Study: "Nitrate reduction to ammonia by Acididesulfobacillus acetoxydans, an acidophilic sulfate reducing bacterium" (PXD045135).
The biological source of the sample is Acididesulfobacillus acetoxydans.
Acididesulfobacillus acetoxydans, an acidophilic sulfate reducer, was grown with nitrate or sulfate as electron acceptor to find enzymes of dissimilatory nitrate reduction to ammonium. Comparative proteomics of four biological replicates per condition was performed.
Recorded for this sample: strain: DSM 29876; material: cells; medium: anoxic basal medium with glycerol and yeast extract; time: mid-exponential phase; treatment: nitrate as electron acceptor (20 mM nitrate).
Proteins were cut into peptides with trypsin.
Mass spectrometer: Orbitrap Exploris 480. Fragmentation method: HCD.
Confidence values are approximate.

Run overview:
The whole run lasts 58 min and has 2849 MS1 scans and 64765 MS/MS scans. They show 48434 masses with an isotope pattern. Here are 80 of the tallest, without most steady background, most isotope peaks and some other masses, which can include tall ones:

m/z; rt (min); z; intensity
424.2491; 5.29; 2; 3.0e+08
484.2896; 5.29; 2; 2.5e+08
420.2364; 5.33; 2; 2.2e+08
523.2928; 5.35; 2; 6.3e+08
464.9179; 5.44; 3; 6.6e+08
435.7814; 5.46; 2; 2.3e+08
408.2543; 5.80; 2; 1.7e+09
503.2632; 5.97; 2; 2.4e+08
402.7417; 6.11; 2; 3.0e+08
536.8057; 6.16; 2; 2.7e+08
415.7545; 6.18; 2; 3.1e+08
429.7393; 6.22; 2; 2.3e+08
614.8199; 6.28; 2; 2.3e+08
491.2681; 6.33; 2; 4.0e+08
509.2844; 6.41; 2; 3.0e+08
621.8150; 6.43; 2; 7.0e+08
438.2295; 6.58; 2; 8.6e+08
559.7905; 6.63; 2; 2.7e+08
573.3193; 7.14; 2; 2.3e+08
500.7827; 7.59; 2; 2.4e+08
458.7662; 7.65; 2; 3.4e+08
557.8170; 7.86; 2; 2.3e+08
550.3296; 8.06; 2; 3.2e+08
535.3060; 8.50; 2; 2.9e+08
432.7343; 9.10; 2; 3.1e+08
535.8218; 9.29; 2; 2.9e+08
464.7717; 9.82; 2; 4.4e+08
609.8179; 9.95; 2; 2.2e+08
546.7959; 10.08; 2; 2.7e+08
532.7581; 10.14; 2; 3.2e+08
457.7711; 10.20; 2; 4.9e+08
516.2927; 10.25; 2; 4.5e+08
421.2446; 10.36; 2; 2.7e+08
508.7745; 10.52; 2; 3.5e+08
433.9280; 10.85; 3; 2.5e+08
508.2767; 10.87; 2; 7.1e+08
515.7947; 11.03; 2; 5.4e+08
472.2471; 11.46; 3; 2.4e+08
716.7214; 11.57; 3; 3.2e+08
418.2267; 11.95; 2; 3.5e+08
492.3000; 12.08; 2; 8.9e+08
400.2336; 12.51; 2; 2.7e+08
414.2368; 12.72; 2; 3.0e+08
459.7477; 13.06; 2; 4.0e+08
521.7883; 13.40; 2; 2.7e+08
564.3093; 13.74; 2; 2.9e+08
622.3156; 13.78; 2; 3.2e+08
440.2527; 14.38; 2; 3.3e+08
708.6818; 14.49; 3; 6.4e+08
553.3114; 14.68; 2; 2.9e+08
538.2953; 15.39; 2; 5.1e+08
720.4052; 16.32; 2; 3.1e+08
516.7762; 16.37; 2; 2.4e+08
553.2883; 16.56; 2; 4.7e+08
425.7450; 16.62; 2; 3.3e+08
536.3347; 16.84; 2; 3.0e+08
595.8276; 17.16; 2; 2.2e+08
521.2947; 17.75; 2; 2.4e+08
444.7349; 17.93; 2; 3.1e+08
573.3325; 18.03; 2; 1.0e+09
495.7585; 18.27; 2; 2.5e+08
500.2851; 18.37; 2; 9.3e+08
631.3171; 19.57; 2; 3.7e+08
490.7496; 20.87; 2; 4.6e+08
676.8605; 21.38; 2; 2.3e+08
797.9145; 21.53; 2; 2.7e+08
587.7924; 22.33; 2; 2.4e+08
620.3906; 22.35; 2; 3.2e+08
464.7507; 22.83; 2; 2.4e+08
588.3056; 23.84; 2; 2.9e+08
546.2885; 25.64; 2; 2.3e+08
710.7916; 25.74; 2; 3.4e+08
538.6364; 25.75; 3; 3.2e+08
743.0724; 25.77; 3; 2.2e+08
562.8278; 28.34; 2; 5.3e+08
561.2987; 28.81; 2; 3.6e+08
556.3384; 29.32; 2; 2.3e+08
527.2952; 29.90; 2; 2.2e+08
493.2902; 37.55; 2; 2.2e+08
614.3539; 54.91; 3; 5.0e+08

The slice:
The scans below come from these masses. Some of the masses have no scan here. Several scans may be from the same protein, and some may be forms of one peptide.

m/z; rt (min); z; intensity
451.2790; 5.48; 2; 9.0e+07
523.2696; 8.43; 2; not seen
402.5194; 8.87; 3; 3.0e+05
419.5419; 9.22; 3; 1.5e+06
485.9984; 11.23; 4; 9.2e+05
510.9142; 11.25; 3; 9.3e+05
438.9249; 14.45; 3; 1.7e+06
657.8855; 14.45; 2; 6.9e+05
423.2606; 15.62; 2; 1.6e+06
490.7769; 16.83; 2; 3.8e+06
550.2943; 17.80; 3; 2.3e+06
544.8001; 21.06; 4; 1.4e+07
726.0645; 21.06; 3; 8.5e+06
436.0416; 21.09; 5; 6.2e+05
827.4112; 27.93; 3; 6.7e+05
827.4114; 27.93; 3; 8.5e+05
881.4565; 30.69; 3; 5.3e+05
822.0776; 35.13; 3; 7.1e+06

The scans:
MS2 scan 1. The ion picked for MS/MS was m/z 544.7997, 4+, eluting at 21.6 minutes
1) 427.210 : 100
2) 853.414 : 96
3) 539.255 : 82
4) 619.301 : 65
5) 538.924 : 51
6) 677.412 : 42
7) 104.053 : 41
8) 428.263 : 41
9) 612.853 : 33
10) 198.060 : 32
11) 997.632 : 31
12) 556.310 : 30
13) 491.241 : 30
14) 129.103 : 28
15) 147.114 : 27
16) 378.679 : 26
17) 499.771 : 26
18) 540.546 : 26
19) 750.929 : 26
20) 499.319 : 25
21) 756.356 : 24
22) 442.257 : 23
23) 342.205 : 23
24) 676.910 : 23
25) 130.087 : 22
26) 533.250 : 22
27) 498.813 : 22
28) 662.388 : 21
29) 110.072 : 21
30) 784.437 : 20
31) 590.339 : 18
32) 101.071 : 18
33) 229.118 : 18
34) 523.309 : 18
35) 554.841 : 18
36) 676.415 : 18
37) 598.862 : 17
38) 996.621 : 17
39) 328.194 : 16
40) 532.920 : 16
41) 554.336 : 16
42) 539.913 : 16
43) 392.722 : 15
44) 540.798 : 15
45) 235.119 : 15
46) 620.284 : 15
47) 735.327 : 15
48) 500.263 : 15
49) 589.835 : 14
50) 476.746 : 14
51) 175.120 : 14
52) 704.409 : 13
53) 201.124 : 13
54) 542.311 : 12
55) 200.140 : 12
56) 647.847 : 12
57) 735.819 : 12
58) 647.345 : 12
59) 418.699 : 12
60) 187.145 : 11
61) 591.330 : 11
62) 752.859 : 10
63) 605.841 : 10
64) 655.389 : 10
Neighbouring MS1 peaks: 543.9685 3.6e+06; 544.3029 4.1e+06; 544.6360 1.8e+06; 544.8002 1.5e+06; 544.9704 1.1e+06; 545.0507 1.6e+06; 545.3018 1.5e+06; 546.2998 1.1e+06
Ions assigned: 175.120 is y1+ | 491.241 is y4+ | 619.301 is y5+ | 756.356 is y6+ | 378.679 is y6++ | 853.414 is y7+ | 427.210 is y7++ | 476.746 is y8++ | 589.835 is y10++ | 647.345 is y11++ | 655.389 is b6+ | 328.194 is b6++ | 784.437 is b7+ | 392.722 is b7++ | 442.257 is b8++ | 499.771 is b9++ | 556.310 is b10++ | 612.853 is b11++ | 662.388 is b12++ | 418.699 is y7-NH3++ | 101.071 is a2+ | 540.546 is p-NH3++++ | 201.124 is internal EV-CO | 229.118 is internal EV | 235.119 is internal PH | 342.205 is internal DLL | 104.053 is Imm-M | 110.072 is Imm-H | 540.798 is p-NH3++++ M+1 | 590.339 is y10++ M+1 | 647.847 is y11++ M+1
Leading candidate: AGLRKEEVDLLVPHQANMR 99%

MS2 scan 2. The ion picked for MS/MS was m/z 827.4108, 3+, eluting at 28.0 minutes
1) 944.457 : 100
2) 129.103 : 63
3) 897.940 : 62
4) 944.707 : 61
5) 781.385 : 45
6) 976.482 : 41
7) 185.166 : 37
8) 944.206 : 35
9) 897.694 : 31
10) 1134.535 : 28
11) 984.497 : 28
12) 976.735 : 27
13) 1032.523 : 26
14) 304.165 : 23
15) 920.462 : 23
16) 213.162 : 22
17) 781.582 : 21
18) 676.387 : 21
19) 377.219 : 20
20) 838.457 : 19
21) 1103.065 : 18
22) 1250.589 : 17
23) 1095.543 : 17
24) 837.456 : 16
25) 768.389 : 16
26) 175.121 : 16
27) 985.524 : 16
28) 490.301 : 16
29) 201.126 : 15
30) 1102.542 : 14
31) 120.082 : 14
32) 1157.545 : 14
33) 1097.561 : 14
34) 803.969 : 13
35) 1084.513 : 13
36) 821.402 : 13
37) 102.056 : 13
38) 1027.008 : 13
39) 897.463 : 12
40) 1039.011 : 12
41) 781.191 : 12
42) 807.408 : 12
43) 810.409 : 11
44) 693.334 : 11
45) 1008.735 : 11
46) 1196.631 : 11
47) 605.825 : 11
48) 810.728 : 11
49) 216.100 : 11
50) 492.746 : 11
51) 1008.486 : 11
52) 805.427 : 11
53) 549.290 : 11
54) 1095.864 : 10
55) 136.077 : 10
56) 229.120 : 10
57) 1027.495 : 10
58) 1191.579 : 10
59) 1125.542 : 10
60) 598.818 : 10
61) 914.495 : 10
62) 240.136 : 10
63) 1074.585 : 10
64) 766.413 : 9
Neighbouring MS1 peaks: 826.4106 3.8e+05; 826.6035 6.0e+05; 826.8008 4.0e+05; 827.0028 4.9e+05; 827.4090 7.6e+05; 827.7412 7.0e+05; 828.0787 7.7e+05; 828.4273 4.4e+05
Ions assigned: 175.121 is y1+ | 377.219 is y3+ | 490.301 is y4+ | 676.387 is y5+ | 805.427 is y6+ | 920.462 is y7+ | 1250.589 is y10+ | 1027.008 is y17++ | 1134.535 is y19++ | 213.162 is b2+ | 1102.542 is y19-CH4SO++ | 1125.542 is y19-H2O++ | 185.166 is a2+ | 821.402 is p-H2O+++ | 102.056 is Imm-E
Leading candidate: VLTNADLEKM(ox)VDTNDEWITTR 90%

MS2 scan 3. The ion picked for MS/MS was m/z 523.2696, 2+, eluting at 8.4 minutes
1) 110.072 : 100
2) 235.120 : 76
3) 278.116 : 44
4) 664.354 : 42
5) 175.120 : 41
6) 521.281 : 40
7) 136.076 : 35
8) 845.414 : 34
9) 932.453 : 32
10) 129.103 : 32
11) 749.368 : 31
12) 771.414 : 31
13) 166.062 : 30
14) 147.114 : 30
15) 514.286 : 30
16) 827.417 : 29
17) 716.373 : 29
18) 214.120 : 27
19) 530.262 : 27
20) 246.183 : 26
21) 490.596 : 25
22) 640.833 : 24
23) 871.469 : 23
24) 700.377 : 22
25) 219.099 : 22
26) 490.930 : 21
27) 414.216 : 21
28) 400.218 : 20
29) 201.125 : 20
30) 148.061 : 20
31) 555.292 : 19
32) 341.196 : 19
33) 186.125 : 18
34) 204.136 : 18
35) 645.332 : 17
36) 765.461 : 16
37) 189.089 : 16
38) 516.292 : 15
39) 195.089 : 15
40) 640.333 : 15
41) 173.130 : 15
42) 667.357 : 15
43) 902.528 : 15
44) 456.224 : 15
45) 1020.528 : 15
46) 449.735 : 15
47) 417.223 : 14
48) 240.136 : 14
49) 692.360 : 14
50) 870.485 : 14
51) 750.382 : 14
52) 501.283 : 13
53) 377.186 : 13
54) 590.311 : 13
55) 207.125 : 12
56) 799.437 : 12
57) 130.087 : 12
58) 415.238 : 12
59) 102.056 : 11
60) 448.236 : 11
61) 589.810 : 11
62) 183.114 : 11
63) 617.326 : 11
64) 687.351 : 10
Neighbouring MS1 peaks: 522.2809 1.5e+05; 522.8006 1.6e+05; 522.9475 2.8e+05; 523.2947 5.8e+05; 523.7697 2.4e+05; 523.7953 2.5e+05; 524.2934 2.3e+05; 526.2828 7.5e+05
Ions assigned: 175.120 is y1+ | 417.223 is y3+ | 516.292 is y4+ | 645.332 is y5+ | 716.373 is y6+ | 845.414 is y7+ | 932.453 is y8+ | 201.125 is b2+ | 827.417 is y7-H2O+ | 183.114 is b2-H2O+ | 173.130 is a2+ | 102.056 is Imm-E
Leading candidate: LSEAEVQNR 99%

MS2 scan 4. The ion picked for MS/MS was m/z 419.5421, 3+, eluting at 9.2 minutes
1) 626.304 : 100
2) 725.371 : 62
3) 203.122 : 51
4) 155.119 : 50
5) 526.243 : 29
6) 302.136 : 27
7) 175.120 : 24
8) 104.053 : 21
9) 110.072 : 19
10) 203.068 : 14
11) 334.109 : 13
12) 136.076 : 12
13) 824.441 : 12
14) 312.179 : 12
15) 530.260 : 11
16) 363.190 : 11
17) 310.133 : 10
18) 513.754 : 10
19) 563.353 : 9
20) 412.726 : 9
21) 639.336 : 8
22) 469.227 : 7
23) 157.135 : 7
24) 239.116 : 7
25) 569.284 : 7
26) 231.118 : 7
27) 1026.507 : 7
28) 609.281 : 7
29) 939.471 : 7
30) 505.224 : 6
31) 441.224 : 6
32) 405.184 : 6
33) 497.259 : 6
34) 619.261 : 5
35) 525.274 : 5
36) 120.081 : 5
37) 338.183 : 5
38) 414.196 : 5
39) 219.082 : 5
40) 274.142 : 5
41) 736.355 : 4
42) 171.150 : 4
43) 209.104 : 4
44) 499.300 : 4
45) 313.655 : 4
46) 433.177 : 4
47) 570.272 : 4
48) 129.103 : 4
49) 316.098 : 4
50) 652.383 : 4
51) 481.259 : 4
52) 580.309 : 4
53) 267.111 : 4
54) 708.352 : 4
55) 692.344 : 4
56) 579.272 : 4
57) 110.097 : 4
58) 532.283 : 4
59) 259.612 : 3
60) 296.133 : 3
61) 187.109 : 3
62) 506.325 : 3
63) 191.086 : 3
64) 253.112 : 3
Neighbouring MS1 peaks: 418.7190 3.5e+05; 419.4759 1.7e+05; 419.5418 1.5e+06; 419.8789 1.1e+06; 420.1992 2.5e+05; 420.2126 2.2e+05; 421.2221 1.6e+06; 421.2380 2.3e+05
Ions assigned: 175.120 is y1+ | 312.179 is y2+ | 441.224 is y3+ | 569.284 is y4+ | 626.304 is y5+ | 313.655 is y5++ | 725.371 is y6+ | 363.190 is y6++ | 824.441 is y7+ | 412.726 is y7++ | 939.471 is y8+ | 1026.507 is y9+ | 513.754 is y9++ | 579.272 is y10++ | 231.118 is b2+ | 433.177 is b4+ | 609.281 is y5-NH3+ | 708.352 is y6-NH3+ | 570.272 is y10-H2O++ | 203.122 is a2+ | 405.184 is a4+ | 191.086 is internal MS-CO | 203.068 is internal SD | 219.082 is internal MS | 267.111 is internal EH | 302.136 is internal SDV | 316.098 is internal MSD-H2O | 334.109 is internal MSD | 104.053 is Imm-M | 110.072 is Imm-H
Leading candidate: VMSDVVGQEHR 99%
Apparently also in the isolation window: THEHNLGMYR, 3+, precursor 419.87. Ions: 239.116 is b2+ | 338.183 is y2+ | 469.227 is y3+ | 526.243 is y4+ | 619.261 is b5+ | 639.336 is y5+

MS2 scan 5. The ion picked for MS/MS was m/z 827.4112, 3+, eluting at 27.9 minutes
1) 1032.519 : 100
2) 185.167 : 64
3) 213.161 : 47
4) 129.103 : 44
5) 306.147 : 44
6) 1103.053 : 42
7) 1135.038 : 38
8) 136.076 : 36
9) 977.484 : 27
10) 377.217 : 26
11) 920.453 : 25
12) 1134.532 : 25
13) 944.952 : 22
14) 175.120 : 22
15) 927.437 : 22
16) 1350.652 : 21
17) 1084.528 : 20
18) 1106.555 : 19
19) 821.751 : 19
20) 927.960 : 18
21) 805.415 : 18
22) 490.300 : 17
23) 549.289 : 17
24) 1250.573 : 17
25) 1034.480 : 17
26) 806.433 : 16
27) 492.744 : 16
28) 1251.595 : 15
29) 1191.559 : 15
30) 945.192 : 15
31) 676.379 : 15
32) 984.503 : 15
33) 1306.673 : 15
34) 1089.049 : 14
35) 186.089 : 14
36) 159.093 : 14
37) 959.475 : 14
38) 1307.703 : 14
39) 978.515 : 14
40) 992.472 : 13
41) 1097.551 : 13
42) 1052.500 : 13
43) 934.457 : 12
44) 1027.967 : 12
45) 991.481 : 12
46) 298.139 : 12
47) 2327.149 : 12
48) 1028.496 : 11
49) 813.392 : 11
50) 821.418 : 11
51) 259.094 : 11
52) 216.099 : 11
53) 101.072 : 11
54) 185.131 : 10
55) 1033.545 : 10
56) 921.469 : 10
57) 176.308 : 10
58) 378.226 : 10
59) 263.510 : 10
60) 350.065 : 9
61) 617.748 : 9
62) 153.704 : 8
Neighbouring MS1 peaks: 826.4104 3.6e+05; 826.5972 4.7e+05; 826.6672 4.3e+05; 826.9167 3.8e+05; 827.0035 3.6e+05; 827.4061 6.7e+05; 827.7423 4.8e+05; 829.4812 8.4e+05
The same precursor as scan 2 and at about the same time. Recurring here: that scan's y1+, y3+, y4+, y5+, y6+, y7+, y10+ and y19++.
Ions assigned: 175.120 is y1+ | 377.217 is y3+ | 490.300 is y4+ | 676.379 is y5+ | 805.415 is y6+ | 920.453 is y7+ | 1034.480 is y8+ | 1250.573 is y10+ | 991.481 is y16++ | 1134.532 is y19++ | 213.161 is b2+ | 1052.500 is b18++ | 959.475 is y16-CH4SO++ | 185.167 is a2+ | 821.418 is p-H2O+++ | 159.093 is Imm-W | 821.751 is p-H2O+++ M+1 | 1135.038 is y19++ M+1
Leading candidate: VLTNADLEKM(ox)VDTNDEWITTR 99%

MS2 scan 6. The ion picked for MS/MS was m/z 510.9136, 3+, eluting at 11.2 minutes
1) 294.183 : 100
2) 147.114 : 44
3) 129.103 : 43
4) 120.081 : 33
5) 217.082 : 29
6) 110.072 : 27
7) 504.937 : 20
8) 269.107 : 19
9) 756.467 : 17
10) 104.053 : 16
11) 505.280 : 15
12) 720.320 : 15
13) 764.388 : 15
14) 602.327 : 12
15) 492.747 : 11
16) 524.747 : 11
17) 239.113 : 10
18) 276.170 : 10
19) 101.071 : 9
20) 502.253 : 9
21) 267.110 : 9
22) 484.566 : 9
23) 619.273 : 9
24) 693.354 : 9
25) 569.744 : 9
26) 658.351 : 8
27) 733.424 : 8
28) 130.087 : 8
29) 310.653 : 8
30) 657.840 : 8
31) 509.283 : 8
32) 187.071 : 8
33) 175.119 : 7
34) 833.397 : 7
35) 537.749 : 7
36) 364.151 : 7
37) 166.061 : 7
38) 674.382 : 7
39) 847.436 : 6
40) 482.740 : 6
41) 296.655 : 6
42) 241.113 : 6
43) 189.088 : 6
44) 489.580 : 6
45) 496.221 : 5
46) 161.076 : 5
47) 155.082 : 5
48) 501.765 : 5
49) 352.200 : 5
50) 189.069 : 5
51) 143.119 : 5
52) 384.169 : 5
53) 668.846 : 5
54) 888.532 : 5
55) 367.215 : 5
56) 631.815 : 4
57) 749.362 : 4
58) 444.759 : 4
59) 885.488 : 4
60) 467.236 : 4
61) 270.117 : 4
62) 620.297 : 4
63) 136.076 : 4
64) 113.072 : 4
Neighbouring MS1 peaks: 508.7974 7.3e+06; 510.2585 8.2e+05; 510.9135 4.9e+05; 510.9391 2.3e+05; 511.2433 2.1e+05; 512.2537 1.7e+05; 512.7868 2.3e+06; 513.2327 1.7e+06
Ions assigned: 147.114 is y1+ | 294.183 is y2+ | 693.354 is y6+ | 764.388 is y7+ | 524.747 is y9++ | 631.815 is y11++ | 269.107 is b2+ | 620.297 is b5+ | 310.653 is b5++ | 384.169 is b6++ | 569.744 is b10++ | 619.273 is b11++ | 129.103 is y1-H2O+ | 130.087 is y1-NH3+ | 276.170 is y2-H2O+ | 847.436 is y8-CH4SO+ | 492.747 is y9-CH4SO++ | 496.221 is b9-H2O++ | 241.113 is a2+ | 489.580 is p-CH4SO+++ | 239.113 is internal HT | 352.200 is internal HTI | 104.053 is Imm-M | 110.072 is Imm-H | 120.081 is Imm-F
Leading candidate: MHTIHM(ox)AGNEVFK 99%

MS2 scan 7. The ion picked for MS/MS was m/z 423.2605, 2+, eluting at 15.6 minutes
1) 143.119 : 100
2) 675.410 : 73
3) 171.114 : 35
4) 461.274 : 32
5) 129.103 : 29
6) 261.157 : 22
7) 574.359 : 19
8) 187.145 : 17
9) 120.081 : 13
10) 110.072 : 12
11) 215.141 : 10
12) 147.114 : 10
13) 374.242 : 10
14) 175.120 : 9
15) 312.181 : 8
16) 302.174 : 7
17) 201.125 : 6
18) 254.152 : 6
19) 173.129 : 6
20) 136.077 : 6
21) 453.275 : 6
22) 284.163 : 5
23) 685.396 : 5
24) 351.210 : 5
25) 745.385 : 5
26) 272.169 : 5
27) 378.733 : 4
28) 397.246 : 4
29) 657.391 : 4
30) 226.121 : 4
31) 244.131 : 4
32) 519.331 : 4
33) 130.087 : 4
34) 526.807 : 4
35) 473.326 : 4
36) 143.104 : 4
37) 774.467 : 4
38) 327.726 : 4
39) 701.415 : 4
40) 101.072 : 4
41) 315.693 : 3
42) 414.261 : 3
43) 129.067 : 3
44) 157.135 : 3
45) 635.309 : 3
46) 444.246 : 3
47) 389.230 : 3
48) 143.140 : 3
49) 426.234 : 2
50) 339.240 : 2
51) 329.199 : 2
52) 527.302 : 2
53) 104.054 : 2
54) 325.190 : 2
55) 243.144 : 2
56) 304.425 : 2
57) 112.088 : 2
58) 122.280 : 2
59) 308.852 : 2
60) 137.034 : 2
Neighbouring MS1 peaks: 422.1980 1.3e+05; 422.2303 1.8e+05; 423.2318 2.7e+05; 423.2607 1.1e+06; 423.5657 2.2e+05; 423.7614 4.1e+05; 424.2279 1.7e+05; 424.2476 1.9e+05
Ions assigned: 147.114 is y1+ | 261.157 is y2+ | 374.242 is y3+ | 461.274 is y4+ | 574.359 is y5+ | 675.410 is y6+ | 171.114 is b2+ | 129.103 is y1-H2O+ | 130.087 is y1-NH3+ | 244.131 is y2-NH3+ | 444.246 is y4-NH3+ | 657.391 is y6-H2O+ | 329.199 is y6-H2O++ | 378.733 is y7-H2O++ | 254.152 is b3-H2O+ | 143.119 is a2+ | 173.129 is internal VT-CO | 187.145 is internal TL-CO | 201.125 is internal VT | 215.141 is internal TL | 284.163 is internal TLS-H2O | 302.174 is internal TLS
Leading candidate: AVTLSLNK 99%

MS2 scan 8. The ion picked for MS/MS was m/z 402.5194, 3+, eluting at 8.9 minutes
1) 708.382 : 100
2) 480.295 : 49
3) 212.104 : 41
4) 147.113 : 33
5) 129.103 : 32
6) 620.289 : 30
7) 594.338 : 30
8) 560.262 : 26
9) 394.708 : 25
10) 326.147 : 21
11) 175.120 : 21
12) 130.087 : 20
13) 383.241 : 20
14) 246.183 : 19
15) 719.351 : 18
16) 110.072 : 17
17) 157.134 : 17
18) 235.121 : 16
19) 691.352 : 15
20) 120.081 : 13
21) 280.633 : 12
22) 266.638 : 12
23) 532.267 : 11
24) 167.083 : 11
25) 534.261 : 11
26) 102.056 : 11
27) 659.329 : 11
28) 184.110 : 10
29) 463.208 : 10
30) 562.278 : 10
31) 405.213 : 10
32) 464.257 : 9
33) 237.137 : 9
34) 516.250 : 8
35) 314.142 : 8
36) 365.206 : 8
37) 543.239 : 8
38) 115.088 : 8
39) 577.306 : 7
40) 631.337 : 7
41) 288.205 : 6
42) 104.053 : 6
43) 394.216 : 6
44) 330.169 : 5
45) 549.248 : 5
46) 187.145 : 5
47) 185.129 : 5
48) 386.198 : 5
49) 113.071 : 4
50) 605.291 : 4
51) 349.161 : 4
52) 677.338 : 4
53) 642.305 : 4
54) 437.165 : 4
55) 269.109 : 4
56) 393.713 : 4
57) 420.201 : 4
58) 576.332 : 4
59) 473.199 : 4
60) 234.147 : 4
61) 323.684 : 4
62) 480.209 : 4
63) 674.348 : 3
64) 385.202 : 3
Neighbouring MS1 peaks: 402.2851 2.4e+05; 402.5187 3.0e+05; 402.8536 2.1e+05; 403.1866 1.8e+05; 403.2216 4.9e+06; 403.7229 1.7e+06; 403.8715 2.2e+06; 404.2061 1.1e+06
Ions assigned: 147.113 is y1+ | 234.147 is y2+ | 405.213 is y4+ | 534.261 is y5+ | 605.291 is y6+ | 473.199 is b4+ | 129.103 is y1-H2O+ | 130.087 is y1-NH3+ | 516.250 is y5-H2O+ | 102.056 is Imm-E | 104.053 is Imm-M | 110.072 is Imm-H | 120.081 is Imm-F
Leading candidate: GMHFQAEGNSK 99%

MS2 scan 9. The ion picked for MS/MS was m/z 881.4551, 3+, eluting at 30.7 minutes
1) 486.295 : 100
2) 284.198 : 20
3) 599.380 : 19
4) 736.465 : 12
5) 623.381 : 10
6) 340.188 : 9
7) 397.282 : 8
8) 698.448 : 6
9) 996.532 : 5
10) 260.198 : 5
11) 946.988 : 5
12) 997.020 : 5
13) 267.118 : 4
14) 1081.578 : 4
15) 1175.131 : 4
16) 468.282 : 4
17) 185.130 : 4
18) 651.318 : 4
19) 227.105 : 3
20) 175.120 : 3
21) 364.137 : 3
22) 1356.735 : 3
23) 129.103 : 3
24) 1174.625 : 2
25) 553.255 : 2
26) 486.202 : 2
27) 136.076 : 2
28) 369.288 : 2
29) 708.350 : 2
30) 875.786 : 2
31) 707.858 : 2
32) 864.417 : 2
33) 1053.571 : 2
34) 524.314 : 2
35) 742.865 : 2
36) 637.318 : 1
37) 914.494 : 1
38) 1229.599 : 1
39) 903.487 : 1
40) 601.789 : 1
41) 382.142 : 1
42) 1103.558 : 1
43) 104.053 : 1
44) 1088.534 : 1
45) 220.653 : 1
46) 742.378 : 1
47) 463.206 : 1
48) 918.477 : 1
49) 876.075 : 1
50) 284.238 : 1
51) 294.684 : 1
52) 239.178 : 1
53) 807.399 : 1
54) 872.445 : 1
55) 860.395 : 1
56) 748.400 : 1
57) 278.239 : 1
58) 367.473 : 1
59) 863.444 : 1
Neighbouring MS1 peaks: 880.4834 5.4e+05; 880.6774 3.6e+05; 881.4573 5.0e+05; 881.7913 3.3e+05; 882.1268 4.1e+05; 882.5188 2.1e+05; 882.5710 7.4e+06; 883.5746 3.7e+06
Ions assigned: 903.487 is y8+ | 1356.735 is y12+ | 918.477 is y17++ | 946.988 is y18++ | 996.532 is y19++ | 1081.578 is y21++ | 1174.625 is y23++ | 382.142 is b3+ | 651.318 is b6+ | 807.399 is b8+ | 129.103 is y1-H2O+ | 364.137 is b3-H2O+ | 463.206 is b4-H2O+ | 267.118 is a2+ | 875.786 is p-NH3+++ | 104.053 is Imm-M | 136.076 is Imm-Y | 1175.131 is y23++ M+1
Leading candidate: MYSVGIVGTGSYAPEKVLTNADLEK 90%

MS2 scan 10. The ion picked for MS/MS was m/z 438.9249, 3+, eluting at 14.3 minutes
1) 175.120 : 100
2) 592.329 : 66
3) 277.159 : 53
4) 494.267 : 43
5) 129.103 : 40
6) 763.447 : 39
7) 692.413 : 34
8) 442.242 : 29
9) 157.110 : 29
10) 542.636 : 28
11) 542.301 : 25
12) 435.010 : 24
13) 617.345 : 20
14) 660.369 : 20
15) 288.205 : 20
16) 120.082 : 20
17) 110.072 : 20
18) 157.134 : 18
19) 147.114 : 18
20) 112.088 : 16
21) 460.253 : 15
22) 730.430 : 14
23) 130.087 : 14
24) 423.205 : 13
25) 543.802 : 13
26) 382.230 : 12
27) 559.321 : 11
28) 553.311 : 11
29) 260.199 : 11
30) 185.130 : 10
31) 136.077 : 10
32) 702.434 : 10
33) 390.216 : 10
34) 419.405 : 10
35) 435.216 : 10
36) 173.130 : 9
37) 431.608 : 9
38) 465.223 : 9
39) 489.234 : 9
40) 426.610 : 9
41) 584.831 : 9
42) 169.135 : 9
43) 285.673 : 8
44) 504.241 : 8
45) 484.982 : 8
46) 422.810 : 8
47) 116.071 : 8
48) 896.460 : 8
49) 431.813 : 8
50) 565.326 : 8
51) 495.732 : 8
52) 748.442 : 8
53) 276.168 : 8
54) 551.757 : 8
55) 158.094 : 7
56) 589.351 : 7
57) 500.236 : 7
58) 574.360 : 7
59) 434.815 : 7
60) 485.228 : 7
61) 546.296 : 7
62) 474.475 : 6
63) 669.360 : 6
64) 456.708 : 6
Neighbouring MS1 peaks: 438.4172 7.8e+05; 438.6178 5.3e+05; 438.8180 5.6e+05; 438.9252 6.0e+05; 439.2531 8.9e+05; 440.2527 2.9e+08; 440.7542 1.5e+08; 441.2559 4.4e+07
Ions assigned: 175.120 is y1+ | 460.253 is y4+ | 559.321 is y5+ | 660.369 is y6+ | 157.110 is y1-H2O+ | 158.094 is y1-NH3+ | 442.242 is y4-H2O+ | 542.301 is y5-NH3+ | 390.216 is y7-H2O++ | 584.831 is y10-H2O++ | 110.072 is Imm-H | 112.088 is Imm-R-NH3 | 136.077 is Imm-Y
Leading candidate: KYLLHTVVADR 90%

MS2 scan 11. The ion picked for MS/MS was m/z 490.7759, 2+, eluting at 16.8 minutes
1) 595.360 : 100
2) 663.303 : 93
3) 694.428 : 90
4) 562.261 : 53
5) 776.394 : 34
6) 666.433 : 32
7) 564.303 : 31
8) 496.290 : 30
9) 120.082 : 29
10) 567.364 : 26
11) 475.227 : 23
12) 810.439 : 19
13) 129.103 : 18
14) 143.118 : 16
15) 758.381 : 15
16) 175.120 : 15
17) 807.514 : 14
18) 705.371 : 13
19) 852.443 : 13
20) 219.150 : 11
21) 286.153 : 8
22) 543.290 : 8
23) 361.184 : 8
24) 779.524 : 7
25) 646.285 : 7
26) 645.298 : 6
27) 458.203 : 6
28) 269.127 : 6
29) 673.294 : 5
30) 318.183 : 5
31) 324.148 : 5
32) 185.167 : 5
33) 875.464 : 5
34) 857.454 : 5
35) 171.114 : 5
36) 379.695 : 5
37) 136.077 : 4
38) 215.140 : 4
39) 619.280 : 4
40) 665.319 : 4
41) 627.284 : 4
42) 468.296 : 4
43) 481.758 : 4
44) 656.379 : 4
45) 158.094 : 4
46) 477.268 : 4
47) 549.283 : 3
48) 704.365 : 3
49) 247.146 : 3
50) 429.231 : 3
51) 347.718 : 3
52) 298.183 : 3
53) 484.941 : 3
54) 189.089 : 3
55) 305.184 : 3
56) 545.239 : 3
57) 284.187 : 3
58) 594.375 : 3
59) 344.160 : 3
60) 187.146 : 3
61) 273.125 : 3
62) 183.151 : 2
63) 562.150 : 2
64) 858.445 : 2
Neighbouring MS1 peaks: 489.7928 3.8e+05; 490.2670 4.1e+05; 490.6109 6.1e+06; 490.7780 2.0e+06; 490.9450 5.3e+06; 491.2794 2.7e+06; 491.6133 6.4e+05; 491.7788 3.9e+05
Ions assigned: 305.184 is y3+ | 477.268 is y5+ | 564.303 is y6+ | 810.439 is y8+ | 171.114 is b2+ | 318.183 is b3+ | 129.103 is y1-H2O+ | 143.118 is a2+ | 120.082 is Imm-F
Leading candidate: GLFVSTAGTK 90%
Apparently also in the isolation window: ERPLVVLTSNGER, 3+, precursor 490.61. Ions: 175.120 is y1+ | 286.153 is b2+ | 361.184 is y3+ | 475.227 is y4+ | 496.290 is b4+ | 562.261 is y5+ | 595.360 is b5+ | 694.428 is b6+ | 776.394 is y7+ | 807.514 is b7+ | 875.464 is y8+

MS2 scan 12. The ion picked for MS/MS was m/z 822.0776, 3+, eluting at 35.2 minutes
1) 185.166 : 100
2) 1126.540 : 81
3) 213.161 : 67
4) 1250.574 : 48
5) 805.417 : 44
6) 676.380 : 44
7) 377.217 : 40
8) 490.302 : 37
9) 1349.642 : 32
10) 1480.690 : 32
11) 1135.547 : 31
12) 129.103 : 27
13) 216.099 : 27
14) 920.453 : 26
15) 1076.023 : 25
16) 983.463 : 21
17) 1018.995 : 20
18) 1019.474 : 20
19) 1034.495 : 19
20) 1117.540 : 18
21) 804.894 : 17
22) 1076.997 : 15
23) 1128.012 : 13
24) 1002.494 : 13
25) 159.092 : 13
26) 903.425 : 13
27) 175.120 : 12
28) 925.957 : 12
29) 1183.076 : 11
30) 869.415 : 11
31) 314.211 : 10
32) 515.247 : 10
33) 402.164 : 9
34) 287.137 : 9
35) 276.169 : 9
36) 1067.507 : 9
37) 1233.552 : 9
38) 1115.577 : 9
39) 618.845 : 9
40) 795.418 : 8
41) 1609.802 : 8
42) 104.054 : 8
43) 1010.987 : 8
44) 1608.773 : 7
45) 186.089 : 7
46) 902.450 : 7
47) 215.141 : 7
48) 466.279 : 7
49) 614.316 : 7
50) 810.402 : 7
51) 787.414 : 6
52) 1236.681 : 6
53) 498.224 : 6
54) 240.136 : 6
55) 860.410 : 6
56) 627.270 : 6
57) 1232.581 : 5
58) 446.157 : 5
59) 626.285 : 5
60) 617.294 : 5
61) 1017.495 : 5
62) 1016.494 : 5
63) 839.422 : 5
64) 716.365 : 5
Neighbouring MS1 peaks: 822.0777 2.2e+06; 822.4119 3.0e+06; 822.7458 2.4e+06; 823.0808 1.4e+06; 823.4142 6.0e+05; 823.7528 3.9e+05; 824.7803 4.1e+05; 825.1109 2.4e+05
Compared with scan 2, this peptide measures about 16.00 Da lighter. The peaks in common include that scan's b2+, y1+, y3+, y4+, y5+, y6+, y7+ and y10+. Moved by the same mass, divided by the ion's charge: scan 2's y17++ to 1018.995, y19++ to 1126.540.
Ions assigned: 175.120 is y1+ | 276.169 is y2+ | 377.217 is y3+ | 490.302 is y4+ | 676.380 is y5+ | 805.417 is y6+ | 920.453 is y7+ | 1034.495 is y8+ | 1135.547 is y9+ | 1250.574 is y10+ | 1349.642 is y11+ | 1480.690 is y12+ | 1608.773 is y13+ | 804.894 is y13++ | 869.415 is y14++ | 925.957 is y15++ | 983.463 is y16++ | 1018.995 is y17++ | 1076.023 is y18++ | 1126.540 is y19++ | 1183.076 is y20++ | 213.161 is b2+ | 314.211 is b3+ | 614.316 is b6+ | 1115.577 is b10+ | 787.414 is y6-H2O+ | 902.450 is y7-H2O+ | 903.425 is y7-NH3+ | 1016.494 is y8-H2O+ | 1117.540 is y9-H2O+ | 1233.552 is y10-NH3+ | 860.410 is y14-H2O++ | 1067.507 is y18-NH3++ | 839.422 is b8-NH3+ | 185.166 is a2+ | 186.089 is internal NA | 215.141 is internal LT | 216.099 is internal TN | 287.137 is internal TNA | 402.164 is internal TNAD | 446.157 is internal DTND | 104.054 is Imm-M | 159.092 is Imm-W | 1017.495 is y8-H2O+ M+1
Leading candidate: VLTNADLEKMVDTNDEWITTR 99%

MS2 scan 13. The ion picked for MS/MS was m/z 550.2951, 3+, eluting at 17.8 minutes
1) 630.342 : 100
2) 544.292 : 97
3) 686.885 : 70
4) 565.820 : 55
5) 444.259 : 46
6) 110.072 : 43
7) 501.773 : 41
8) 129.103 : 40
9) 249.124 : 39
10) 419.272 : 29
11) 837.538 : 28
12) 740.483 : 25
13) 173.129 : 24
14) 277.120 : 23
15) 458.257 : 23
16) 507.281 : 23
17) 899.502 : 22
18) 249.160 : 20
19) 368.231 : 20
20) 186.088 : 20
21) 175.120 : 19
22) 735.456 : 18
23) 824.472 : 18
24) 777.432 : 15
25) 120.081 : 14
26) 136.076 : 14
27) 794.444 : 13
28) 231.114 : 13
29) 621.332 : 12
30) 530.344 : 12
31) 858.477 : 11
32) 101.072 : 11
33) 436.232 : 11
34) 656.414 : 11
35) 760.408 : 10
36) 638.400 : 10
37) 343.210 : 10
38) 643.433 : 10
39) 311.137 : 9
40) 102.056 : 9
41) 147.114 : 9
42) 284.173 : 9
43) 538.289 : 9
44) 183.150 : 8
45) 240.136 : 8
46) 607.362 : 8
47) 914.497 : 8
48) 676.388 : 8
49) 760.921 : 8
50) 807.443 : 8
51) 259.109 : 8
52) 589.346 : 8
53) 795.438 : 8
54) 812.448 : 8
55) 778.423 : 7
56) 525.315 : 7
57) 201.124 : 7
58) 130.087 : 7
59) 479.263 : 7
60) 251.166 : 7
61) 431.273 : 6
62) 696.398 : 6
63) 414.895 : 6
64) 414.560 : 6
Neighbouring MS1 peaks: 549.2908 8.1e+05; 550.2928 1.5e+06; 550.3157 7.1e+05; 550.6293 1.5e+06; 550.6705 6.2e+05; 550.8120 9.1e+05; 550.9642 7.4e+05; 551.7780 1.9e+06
Ions assigned: 175.120 is y1+ | 251.166 is y4++ | 444.259 is y8++ | 501.773 is y9++ | 565.820 is y10++ | 630.342 is y11++ | 686.885 is y12++ | 458.257 is y12+++ | 507.281 is y13+++ | 277.120 is b2+ | 621.332 is y11-H2O++ | 259.109 is b2-H2O+ | 102.056 is a1+ | 249.124 is a2+ | 544.292 is p-H2O+++ | 120.081 is Imm-F
Leading candidate: EFIEKDLGSEGLRR 99%
Apparently also in the isolation window: ANLHILDHPLIQHK, 3+, precursor 550.32. Ions: 147.114 is y1+ | 186.088 is b2+ | 284.173 is y2+ | 436.232 is b4+ | 525.315 is y4+ | 638.400 is y5+ | 735.456 is y6+ | 777.432 is b7+

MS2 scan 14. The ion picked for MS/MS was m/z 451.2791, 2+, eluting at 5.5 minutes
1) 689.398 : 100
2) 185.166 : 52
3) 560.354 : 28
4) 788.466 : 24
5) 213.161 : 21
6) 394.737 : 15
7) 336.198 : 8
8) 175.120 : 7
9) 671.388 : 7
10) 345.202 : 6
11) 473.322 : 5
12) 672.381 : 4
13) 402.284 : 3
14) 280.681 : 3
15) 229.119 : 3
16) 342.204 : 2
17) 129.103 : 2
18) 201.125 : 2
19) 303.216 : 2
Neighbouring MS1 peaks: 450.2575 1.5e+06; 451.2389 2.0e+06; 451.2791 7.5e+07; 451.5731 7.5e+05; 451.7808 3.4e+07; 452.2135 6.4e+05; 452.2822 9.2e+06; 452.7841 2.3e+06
Ions assigned: 175.120 is y1+ | 303.216 is y2+ | 402.284 is y3+ | 473.322 is y4+ | 560.354 is y5+ | 280.681 is y5++ | 689.398 is y6+ | 345.202 is y6++ | 788.466 is y7+ | 394.737 is y7++ | 213.161 is b2+ | 342.204 is b3+ | 671.388 is y6-H2O+ | 336.198 is y6-H2O++ | 185.166 is a2+ | 201.125 is internal VE-CO | 229.119 is internal VE
Leading candidate: IVESAVKR 99%

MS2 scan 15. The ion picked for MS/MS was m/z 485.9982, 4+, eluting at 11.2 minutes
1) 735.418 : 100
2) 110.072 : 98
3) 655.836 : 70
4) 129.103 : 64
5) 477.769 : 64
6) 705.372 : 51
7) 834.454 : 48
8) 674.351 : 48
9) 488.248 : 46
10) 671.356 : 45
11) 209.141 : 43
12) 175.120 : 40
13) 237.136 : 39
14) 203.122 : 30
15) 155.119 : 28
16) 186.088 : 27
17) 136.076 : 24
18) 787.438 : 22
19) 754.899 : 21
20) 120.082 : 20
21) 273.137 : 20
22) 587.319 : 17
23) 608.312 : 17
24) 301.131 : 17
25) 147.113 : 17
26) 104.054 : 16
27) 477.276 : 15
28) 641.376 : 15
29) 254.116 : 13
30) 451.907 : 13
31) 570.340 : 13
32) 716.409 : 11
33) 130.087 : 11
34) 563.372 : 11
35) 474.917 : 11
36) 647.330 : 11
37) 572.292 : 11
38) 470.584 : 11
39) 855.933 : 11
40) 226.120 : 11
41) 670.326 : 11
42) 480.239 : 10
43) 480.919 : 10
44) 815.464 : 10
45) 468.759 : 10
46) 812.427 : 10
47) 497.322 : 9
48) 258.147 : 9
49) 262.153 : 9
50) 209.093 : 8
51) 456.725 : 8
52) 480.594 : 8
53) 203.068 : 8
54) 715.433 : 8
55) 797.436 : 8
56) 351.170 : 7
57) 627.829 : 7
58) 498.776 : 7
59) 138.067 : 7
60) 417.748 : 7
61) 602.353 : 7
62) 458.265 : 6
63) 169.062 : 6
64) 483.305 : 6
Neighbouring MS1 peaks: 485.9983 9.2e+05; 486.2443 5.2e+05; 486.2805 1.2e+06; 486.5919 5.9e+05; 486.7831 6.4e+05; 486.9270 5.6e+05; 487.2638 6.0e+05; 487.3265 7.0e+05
Relative to scan 4, this peptide measures about 684.36 Da heavier. The peaks in common include scan 4's y1+. Moved by the same mass, divided by the ion's charge: that scan's y5++ to 655.836 (y12++ here), y6++ to 705.372 (y13++ here), y7++ to 754.899 (y14++ here), y9++ to 855.933 (y16++ here).
Ions assigned: 175.120 is y1+ | 498.776 is y9++ | 655.836 is y12++ | 705.372 is y13++ | 470.584 is y13+++ | 754.899 is y14++ | 812.427 is y15++ | 855.933 is y16++ | 647.330 is y12-NH3++ | 670.326 is b7-H2O+ | 203.122 is a2+ | 104.054 is Imm-M | 110.072 is Imm-H
Leading candidate: VMSDVVGQEHRESAAAVR 90%

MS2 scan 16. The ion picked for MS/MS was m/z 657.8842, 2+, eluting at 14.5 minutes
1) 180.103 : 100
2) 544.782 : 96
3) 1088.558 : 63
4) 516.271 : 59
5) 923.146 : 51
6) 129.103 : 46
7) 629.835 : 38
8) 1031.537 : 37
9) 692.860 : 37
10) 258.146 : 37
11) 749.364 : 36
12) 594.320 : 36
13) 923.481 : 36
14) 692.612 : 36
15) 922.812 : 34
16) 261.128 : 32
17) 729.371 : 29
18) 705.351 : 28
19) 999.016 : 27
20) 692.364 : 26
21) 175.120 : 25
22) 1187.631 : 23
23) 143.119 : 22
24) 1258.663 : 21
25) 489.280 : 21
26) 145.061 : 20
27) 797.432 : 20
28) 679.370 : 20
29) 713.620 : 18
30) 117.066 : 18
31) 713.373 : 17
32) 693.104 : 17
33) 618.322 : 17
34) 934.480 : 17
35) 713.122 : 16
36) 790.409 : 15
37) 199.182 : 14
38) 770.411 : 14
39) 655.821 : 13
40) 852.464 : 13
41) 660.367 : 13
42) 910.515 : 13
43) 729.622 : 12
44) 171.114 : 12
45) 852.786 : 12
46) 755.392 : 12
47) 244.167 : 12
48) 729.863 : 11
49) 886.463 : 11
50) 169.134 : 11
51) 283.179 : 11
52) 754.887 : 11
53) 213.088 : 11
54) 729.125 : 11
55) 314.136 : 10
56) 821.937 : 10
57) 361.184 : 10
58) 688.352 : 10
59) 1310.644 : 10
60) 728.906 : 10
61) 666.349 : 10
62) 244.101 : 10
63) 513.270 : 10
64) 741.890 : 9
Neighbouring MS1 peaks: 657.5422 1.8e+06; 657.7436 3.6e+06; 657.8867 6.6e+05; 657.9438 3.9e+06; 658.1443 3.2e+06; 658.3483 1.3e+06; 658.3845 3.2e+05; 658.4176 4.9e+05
Ions assigned: 175.120 is y1+ | 361.184 is y3+ | 660.367 is y6+ | 797.432 is y7+ | 910.515 is y8+
Leading candidate: KYLLHTVVADR 90%
Apparently also in the isolation window: SGIIM(ox)PDTAKEKPQEGEVVAVGPGKMEKGER, 5+, precursor 657.54. Ions: 145.061 is b2+ | 258.146 is b3+ | 489.280 is y4+ | 618.322 is y5+ | 749.364 is y6+ | 934.480 is y8+ | 1031.537 is y9+ | 1088.558 is y10+ | 1187.631 is y11+ | 1258.663 is y12+

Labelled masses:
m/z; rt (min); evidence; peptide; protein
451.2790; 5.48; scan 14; IVESAVKR; fabH
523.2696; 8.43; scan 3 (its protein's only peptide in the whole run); LSEAEVQNR; Glutamate-tRNA ligase (A0A8S0W8H7) (rests on one peptide)
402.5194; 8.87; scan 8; GMHFQAEGNSK; OsmC protein (A0A8S0Y3A5)
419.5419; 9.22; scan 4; VMSDVVGQEHR; Flagellum-specific ATP synthase (A0A8S0Y4I3)
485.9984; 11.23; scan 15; VMSDVVGQEHRESAAAVR; Flagellum-specific ATP synthase (A0A8S0Y4I3)
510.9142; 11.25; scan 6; MHTIHM(ox)AGNEVFK; fabH
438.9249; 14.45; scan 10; KYLLHTVVADR; Multimeric flavodoxin WrbA (A0A8S0W8F9)
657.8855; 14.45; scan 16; KYLLHTVVADR; Multimeric flavodoxin WrbA (A0A8S0W8F9)
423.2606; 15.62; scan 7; AVTLSLNK; OsmC protein (A0A8S0Y3A5)
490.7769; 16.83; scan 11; GLFVSTAGTK; Multimeric flavodoxin WrbA (A0A8S0W8F9)
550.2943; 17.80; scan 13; EFIEKDLGSEGLRR; Flagellum-specific ATP synthase (A0A8S0Y4I3)
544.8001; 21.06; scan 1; AGLRKEEVDLLVPHQANMR; fabH
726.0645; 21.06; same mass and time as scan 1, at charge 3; AGLRKEEVDLLVPHQANMR; fabH
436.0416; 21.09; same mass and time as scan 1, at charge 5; AGLRKEEVDLLVPHQANMR; fabH
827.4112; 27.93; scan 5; VLTNADLEKM(ox)VDTNDEWITTR; fabH
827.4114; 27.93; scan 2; VLTNADLEKM(ox)VDTNDEWITTR; fabH
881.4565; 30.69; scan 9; MYSVGIVGTGSYAPEKVLTNADLEK; fabH
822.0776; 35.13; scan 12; VLTNADLEKMVDTNDEWITTR; fabH

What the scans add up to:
- Scans 1, 2, 5, 6, 9, 12 and 14: 5 peptides of Beta-ketoacyl-[acyl-carrier-protein] synthase III (fabH, A0A8S0X6P8). These scans cover residues 1-37, 211-223 and 240-266 of its 333 residues.
- Scans 4, 13 and 15: 3 peptides of Flagellum-specific ATP synthase (DEACI_0267, A0A8S0Y4I3). These scans cover residues 187-200 and 342-359 of its 425 residues.
- Scans 7 and 8: 2 peptides of OsmC protein (DEACI_2535, A0A8S0Y3A5). These scans cover residues 10-20 and 108-115 of its 138 residues.
- Scans 10, 11 and 16: 2 peptides of Multimeric flavodoxin WrbA (DEACI_2488, A0A8S0W8F9). These scans cover residues 109-119 and 124-133 of its 190 residues.